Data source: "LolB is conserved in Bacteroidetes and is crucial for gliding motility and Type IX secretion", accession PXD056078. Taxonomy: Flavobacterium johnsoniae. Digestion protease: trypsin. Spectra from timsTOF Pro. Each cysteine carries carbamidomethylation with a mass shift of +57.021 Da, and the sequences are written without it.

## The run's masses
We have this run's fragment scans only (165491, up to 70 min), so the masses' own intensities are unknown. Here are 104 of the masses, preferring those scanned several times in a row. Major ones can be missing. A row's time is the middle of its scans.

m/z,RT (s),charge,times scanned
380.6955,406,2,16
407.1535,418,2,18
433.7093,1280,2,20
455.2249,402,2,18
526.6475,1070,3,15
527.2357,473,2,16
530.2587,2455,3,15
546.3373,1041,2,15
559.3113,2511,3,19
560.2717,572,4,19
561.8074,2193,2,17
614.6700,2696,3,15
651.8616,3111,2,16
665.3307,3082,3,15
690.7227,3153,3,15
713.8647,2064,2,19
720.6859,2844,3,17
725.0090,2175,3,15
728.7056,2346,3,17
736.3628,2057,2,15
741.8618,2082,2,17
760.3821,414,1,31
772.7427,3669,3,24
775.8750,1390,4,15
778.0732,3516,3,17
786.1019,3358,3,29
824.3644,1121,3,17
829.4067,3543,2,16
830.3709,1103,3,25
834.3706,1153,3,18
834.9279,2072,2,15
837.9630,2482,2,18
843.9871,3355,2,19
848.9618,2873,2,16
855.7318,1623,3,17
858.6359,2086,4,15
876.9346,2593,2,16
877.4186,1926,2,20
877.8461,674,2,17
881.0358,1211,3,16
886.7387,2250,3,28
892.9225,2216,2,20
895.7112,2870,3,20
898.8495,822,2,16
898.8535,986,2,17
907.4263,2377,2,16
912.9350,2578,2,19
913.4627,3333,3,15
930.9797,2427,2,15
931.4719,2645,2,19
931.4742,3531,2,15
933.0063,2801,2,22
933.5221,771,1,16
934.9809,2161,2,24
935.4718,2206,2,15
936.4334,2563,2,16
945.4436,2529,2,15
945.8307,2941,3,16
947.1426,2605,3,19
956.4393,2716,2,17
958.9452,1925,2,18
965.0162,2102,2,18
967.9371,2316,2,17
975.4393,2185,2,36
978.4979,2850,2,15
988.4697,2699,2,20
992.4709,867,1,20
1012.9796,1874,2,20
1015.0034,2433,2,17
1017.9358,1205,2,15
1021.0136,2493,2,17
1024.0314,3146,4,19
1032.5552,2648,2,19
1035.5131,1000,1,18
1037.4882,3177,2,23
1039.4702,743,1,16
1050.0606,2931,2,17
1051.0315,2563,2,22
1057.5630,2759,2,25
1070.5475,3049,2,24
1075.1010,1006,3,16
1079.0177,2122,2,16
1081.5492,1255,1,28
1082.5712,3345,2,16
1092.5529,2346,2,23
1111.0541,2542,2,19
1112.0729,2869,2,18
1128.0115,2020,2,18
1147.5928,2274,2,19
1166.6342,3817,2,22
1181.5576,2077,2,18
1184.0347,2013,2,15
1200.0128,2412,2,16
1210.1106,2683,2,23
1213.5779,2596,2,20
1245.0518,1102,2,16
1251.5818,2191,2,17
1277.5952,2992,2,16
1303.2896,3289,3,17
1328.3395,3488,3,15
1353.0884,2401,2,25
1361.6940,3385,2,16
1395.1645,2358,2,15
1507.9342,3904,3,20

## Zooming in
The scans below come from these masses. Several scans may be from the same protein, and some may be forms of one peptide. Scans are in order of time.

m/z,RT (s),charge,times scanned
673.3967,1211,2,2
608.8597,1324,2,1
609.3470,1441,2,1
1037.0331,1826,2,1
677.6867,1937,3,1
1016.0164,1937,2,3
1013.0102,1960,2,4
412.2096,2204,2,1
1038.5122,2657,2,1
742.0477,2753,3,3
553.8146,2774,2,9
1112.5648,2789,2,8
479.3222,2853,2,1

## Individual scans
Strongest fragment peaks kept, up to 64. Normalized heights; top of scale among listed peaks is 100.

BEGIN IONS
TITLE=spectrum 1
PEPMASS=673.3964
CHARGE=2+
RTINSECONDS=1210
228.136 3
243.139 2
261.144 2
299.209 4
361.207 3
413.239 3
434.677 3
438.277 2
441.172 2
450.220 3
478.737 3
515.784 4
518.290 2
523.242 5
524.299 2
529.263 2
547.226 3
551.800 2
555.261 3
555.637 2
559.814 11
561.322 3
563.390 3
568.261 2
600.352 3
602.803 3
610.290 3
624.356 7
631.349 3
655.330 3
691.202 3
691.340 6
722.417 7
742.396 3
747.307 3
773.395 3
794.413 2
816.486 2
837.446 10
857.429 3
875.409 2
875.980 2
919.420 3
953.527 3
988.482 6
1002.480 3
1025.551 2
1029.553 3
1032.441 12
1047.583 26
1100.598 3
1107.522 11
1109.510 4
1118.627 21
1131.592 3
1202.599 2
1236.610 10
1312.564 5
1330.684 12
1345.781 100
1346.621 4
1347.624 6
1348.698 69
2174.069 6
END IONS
Fragment matches: 722.417 is y6, 837.446 is y7 +N[Deamidated], 1047.583 is y9 +PI, 524.299 is y9²⁺, 1118.627 is y10 +A, 559.814 is y10²⁺, 299.209 is b3 +VKA, 600.352 is b11²⁺, 515.784 is y9-NH3²⁺, 1345.781 is precursor
Possible sequences:
- VKAPIN[Deamidated]GYINKK (65%)

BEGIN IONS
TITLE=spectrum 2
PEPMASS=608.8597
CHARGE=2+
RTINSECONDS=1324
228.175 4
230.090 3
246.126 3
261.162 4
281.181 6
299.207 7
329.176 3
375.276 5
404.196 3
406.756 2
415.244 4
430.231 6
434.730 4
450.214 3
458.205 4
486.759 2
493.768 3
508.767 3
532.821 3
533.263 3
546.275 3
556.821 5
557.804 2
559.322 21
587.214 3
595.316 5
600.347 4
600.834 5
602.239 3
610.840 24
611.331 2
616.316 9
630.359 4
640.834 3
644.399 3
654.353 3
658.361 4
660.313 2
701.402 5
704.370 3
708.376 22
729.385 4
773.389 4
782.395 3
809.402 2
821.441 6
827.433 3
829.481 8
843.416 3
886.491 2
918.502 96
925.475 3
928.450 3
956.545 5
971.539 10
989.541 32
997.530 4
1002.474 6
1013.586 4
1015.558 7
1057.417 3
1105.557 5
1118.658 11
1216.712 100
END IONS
Fragment matches: 708.376 is y6, 821.441 is y7 +I, 918.502 is y8 +P, 989.541 is y9 +A, 559.322 is y10²⁺ +K, 228.175 is b2 +VK, 299.207 is b3 +A, 956.545 is b9, 486.759 is y9-NH3²⁺, 600.347 is precursor-NH3²⁺
Possible sequences:
- VKAPINGYINK (99%)

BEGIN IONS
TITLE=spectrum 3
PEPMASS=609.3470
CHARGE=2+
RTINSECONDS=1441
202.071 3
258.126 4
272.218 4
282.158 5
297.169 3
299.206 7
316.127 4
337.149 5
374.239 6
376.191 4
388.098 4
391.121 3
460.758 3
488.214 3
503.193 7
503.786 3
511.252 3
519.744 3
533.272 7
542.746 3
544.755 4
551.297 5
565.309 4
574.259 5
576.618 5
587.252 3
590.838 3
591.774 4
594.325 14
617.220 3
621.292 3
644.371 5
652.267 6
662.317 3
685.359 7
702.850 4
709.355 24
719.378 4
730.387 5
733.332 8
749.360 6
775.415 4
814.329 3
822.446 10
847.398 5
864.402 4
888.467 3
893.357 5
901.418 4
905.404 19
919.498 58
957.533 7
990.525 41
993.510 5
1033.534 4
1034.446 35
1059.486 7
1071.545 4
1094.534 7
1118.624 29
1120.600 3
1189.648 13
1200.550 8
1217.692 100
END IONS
Compared with scan 2, the neutral mass is about 0.97 Da heavier. The peaks in common include that scan's b3. Moved by the same mass: scan 2's b9 to 957.533, y6 to 709.355, y8 to 919.498, y9 to 990.525.
Fragment matches: 374.239 is y3 +INK, 594.325 is y5 +GY, 709.355 is y6 +N[Deamidated], 822.446 is y7 +I, 919.498 is y8 +P, 990.525 is y9 +A, 1118.624 is y10 +K, 299.206 is b3 +VKA, 957.533 is b9, 551.297 is y10-NH3²⁺, 1217.692 is precursor
Possible sequences:
- VKAPIN[Deamidated]GYINK (99%)

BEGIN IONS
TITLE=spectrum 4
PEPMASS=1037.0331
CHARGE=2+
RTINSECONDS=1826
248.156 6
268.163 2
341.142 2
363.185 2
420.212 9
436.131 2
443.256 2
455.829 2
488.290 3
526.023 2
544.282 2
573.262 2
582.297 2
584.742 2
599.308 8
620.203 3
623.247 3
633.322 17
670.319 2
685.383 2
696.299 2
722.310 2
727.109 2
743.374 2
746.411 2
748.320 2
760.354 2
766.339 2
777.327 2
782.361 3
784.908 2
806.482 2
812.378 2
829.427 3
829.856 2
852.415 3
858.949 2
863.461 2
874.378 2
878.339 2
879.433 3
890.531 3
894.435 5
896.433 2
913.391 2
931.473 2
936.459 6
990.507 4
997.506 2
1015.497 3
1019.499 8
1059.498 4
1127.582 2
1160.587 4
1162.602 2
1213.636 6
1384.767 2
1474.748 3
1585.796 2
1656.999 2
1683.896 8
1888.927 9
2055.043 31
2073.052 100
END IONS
Fragment matches: 248.156 is y2 +TK, 363.185 is y3 +D, 420.212 is y4 +G, 633.322 is y6 +NV, 746.411 is y7 +I, 931.473 is y9 +AN, 1160.587 is y11 +TQ, 1474.748 is y14 +SNL, 894.435 is y17²⁺ +NAQ, 1888.927 is y18 +T, 599.308 is b6, 1213.636 is b12, 1585.796 is y15-NH3, 936.459 is y18-NH3²⁺, 268.163 is b3-H2O, 582.297 is b6-NH3, 896.433 is b9-NH3, 997.506 is b10-NH3, 2073.052 is precursor
Possible sequences:
- ALTNAQSNLTQANINVGDTK (99%)

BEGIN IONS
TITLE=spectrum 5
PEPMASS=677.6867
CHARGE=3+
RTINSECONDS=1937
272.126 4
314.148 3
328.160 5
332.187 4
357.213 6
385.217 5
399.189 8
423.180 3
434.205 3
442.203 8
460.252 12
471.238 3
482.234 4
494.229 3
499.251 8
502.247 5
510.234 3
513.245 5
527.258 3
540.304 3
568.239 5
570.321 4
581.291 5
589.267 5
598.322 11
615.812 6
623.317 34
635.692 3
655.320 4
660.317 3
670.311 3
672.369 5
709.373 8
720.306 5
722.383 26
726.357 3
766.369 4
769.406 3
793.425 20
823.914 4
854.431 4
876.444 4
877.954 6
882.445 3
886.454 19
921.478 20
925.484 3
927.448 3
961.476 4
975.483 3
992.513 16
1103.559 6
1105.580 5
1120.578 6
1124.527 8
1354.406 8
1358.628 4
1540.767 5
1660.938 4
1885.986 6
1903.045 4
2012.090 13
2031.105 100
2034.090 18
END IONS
Fragment matches: 332.187 is y3 +NAK, 460.252 is y4 +Q, 623.317 is y5 +Y, 722.383 is y6 +V, 793.425 is y7 +A, 921.478 is y8 +Q, 992.513 is y9 +A, 1120.578 is y10 +Q, 823.914 is y15²⁺, 272.126 is b3 +GDV, 499.251 is b5 +IN, 598.322 is b6 +V, 975.483 is y9-NH3, 1103.559 is y10-NH3, 482.234 is b5-NH3, 581.291 is b6-NH3, 766.369 is b8-NH3, 570.321 is a6, 314.148 is internal NAQ, 328.160 is internal NVN, 442.203 is internal NAQQ
Possible sequences:
- GDVINVNAQQAQAVYQNAK (90%)

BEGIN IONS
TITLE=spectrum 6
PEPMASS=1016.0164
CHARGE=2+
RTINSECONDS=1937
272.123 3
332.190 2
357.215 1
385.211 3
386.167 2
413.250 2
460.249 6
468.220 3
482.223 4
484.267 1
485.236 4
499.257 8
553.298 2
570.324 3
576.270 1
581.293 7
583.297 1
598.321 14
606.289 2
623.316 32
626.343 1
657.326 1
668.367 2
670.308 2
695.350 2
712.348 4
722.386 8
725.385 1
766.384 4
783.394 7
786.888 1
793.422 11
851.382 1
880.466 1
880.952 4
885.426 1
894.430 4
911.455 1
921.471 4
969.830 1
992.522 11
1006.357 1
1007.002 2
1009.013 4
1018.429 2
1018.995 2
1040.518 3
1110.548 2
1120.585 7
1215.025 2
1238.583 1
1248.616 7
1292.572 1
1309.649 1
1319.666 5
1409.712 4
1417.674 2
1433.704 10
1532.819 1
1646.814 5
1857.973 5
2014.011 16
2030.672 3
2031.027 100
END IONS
The same neutral mass as scan 5, in a different charge state and at about the same time. Recurring here: that scan's y3, y4, y5, y6, y7, y8, y9 and y10.
Fragment matches: 332.190 is y3 +NAK, 460.249 is y4 +Q, 623.316 is y5 +Y, 722.386 is y6 +V, 793.422 is y7 +A, 921.471 is y8 +Q, 992.522 is y9 +A, 1120.585 is y10 +Q, 1248.616 is y11 +Q, 1319.666 is y12 +A, 1433.704 is y13 +N, 1646.814 is y15 +NV, 880.466 is y16²⁺ +I, 272.123 is b3 +GDV, 385.211 is b4 +I, 499.257 is b5 +N, 598.321 is b6 +V, 783.394 is b8 +NA, 911.455 is b9 +Q, 1110.548 is b11 +QA, 1309.649 is b13 +QA, 606.289 is y5-NH3, 482.223 is b5-NH3, 581.293 is b6-NH3, 766.384 is b8-NH3, 894.430 is b9-NH3, 357.215 is a4, 570.324 is a6, 1007.002 is precursor-H2O²⁺, 2031.027 is precursor
Possible sequences:
- GDVINVNAQQAQAVYQNAK (99%)

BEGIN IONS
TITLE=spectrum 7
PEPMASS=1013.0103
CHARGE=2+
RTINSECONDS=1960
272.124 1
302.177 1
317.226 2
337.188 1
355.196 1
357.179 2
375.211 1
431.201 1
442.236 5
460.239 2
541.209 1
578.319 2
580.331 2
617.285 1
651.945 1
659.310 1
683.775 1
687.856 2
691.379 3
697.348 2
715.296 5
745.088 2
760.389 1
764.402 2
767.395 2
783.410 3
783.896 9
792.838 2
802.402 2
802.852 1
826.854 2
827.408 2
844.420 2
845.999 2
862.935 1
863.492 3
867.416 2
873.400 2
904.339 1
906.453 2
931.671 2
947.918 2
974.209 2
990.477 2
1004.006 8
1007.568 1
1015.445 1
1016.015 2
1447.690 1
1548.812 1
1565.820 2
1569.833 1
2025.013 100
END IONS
Fragment matches: 578.319 is y6, 1565.820 is y15, 783.410 is y15²⁺, 302.177 is b3 +LTS, 460.239 is b5 +AS, 802.402 is b9, 1447.690 is b14, 355.196 is b4-H2O, 442.236 is b5-H2O, 697.348 is b8-H2O, 1004.006 is precursor-H2O²⁺
Possible sequences:
- LTSASPSASFQQEIGSSTVK (60%)

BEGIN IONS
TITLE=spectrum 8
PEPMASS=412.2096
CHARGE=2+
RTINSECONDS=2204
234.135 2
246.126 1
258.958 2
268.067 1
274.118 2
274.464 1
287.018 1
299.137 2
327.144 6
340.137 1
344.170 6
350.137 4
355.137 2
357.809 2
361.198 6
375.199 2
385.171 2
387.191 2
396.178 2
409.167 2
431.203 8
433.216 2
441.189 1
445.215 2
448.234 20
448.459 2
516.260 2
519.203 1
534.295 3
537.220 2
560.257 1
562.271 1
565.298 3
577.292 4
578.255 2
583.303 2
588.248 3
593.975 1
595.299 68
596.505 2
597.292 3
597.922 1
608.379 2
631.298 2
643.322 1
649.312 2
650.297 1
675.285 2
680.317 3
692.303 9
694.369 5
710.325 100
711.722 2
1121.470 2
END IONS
Fragment matches: no assignments
Possible sequences: no peptide assigned

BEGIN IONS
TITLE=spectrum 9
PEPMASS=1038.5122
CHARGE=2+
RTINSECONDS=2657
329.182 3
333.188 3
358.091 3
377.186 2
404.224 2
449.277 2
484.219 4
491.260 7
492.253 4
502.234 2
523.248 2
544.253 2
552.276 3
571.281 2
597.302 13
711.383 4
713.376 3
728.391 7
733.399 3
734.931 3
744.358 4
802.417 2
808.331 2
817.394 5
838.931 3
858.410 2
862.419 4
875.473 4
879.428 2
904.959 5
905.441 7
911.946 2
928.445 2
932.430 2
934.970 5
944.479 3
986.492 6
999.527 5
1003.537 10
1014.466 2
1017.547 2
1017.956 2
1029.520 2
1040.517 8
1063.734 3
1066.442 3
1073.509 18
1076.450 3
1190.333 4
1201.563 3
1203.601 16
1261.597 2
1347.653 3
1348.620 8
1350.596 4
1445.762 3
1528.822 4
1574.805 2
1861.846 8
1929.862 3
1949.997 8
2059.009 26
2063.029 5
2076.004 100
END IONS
Fragment matches: 333.188 is y3 +TGR, 404.224 is y4 +A, 491.260 is y5 +S, 817.394 is y7 +YY, 1073.509 is y10 +AAN, 1201.563 is y11 +Q, 1348.620 is y12 +F, 1574.805 is y14 +LL, 502.234 is b5, 728.391 is b7 +LL, 875.473 is b8 +F, 1003.537 is b9 +Q, 484.219 is b5-H2O, 597.302 is b6-H2O, 711.383 is b7-NH3, 986.492 is b9-NH3, 1029.520 is precursor-H2O²⁺
Possible sequences:
- SQNATLLFQAANYYSATGR (90%)

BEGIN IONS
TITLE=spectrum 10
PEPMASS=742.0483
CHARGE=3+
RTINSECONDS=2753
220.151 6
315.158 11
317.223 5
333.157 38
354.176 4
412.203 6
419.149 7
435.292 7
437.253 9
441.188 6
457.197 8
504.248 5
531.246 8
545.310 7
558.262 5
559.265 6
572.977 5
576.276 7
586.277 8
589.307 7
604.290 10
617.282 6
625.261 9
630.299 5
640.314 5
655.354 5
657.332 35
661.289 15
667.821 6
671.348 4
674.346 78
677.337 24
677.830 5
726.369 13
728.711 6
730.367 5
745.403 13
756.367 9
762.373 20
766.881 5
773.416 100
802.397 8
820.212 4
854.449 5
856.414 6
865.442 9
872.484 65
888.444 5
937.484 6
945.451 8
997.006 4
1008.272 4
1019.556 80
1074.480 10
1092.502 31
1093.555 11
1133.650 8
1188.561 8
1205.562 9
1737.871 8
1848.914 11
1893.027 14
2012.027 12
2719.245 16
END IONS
Fragment matches: 317.223 is y3 +VAK, 545.310 is y5 +NN, 674.346 is y6 +E, 773.416 is y7 +V, 872.484 is y8 +V, 1019.556 is y9 +F, 333.157 is b3 +NAF, 576.276 is b6 +VGS, 762.373 is b8 +VS, 1092.502 is b11 +SNE, 1205.562 is b12 +I, 766.881 is y14-NH3²⁺, 888.444 is y17-NH3²⁺, 937.484 is y18-H2O²⁺, 558.262 is b6-H2O, 657.332 is b7-H2O, 945.451 is b10-H2O, 1074.480 is b11-H2O, 1188.561 is b12-NH3, 504.248 is internal NEIF
Possible sequences:
- NAFVGSVSSNEIFVVENNVAK (99%)

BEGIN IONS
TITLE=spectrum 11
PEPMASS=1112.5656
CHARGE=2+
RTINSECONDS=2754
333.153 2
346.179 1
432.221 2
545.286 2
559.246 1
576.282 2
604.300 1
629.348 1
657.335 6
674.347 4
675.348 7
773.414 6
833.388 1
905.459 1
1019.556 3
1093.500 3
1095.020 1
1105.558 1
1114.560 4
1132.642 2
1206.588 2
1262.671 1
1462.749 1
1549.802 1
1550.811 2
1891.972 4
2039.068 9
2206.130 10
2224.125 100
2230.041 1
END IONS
The same neutral mass as scan 10, at another charge and at about the same time. The peaks in common include that scan's b3, b6, y6, y7 and y9.
Fragment matches: 674.347 is y6, 773.414 is y7 +V, 1019.556 is y9 +FV, 1132.642 is y10 +I, 1462.749 is y13 +SNE, 1549.802 is y14 +S, 1891.972 is y18, 2039.068 is y19 +F, 333.153 is b3 +NAF, 432.221 is b4 +V, 576.282 is b6 +GS, 675.348 is b7 +V, 1550.811 is b15, 559.246 is b6-NH3, 657.335 is b7-H2O, 2224.125 is precursor
Possible sequences:
- NAFVGSVSSNEIFVVENNVAK (99%)

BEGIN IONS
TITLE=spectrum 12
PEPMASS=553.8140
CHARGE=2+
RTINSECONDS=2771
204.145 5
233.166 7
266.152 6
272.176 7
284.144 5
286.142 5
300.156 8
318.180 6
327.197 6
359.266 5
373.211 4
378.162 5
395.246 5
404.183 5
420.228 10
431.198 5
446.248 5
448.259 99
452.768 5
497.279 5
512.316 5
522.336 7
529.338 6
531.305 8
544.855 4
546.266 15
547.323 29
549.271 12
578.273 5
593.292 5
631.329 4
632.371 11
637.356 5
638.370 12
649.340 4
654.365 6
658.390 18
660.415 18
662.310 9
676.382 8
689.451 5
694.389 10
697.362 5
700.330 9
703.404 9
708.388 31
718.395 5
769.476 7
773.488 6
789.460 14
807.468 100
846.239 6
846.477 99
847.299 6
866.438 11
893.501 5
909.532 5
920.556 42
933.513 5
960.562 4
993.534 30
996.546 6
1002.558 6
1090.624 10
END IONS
Fragment matches: 448.259 is y4, 547.323 is y5 +V, 660.415 is y6 +L, 789.460 is y7 +E, 846.477 is y8 +G, 993.534 is y9 +F, 497.279 is y9²⁺, 318.180 is b3 +IFG, 233.166 is a2, 300.156 is internal GEL
Possible sequences:
- IFGELVPFGK (99%)
Likely co-fragmented peptide: WLVADYVLK (2+, m/z 553.81): 359.266 is y3, 522.336 is y4, 637.356 is y5, 807.468 is y7, 920.556 is y8

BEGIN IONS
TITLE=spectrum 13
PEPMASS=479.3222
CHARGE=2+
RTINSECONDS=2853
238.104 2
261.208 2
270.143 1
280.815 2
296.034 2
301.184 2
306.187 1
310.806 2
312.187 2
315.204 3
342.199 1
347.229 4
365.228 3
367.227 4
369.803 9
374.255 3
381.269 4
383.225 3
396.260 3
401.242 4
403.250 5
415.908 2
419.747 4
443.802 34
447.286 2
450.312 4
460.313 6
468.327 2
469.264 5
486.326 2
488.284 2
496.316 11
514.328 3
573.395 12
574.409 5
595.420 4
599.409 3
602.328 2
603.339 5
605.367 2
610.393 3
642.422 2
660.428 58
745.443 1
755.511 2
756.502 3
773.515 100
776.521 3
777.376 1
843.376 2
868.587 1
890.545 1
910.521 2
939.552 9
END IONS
Fragment matches: 347.229 is y3 +SLK, 460.313 is y4 +I, 573.395 is y5 +L, 660.428 is y6 +S, 773.515 is y7 +L, 443.802 is y8²⁺ +I, 642.422 is y6-H2O, 868.587 is y8-H2O, 401.242 is internal SLIS
Possible sequences:
- AILSLISLK (99%)

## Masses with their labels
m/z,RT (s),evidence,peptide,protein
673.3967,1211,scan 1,VKAPIN[Deamidated]GYINKK (uncertain),"RND family efflux transporter, MFP subunit (A0A1M5H362), if the peptide is right"
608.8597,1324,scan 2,VKAPINGYINK,"RND family efflux transporter, MFP subunit (A0A1M5H362)"
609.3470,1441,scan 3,VKAPIN[Deamidated]GYINK,"RND family efflux transporter, MFP subunit (A0A1M5H362)"
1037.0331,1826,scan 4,ALTNAQSNLTQANINVGDTK,"RND family efflux transporter, MFP subunit (A0A1M5H362)"
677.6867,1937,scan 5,GDVINVNAQQAQAVYQNAK,"RND family efflux transporter, MFP subunit (A0A1M5H362)"
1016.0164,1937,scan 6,GDVINVNAQQAQAVYQNAK,"RND family efflux transporter, MFP subunit (A0A1M5H362)"
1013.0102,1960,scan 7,LTSASPSASFQQEIGSSTVK (uncertain),"Uncharacterized protein (A5FFC2), if the peptide is right"
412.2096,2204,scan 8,unknown,-
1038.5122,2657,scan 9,SQNATLLFQAANYYSATGR,Uncharacterized protein (A5FFC2)
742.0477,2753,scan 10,NAFVGSVSSNEIFVVENNVAK,"RND family efflux transporter, MFP subunit (A0A1M5H362)"
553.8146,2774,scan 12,IFGELVPFGK,Uncharacterized protein (A5FFC2)
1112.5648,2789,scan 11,NAFVGSVSSNEIFVVENNVAK,"RND family efflux transporter, MFP subunit (A0A1M5H362)"
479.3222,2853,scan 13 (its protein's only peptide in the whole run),AILSLISLK,"Two component transcriptional regulator, LytTR family (A5FCC1) (rests on one peptide)"

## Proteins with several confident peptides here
- Scans 2, 3, 4, 5, 6, 10 and 11: 4 peptides of RND family efflux transporter, MFP subunit (SAMN05444388_101683, A0A1M5H362). These scans cover residues 103-121, 147-177 and 291-311 of its 355 residues. Scan 1 may belong here too.
- Scans 9 and 12: 2 peptides of Uncharacterized protein (Fjoh_3076, A5FFC2). These scans cover residues 59-68 and 197-215 of its 290 residues. Scan 7 may belong here too.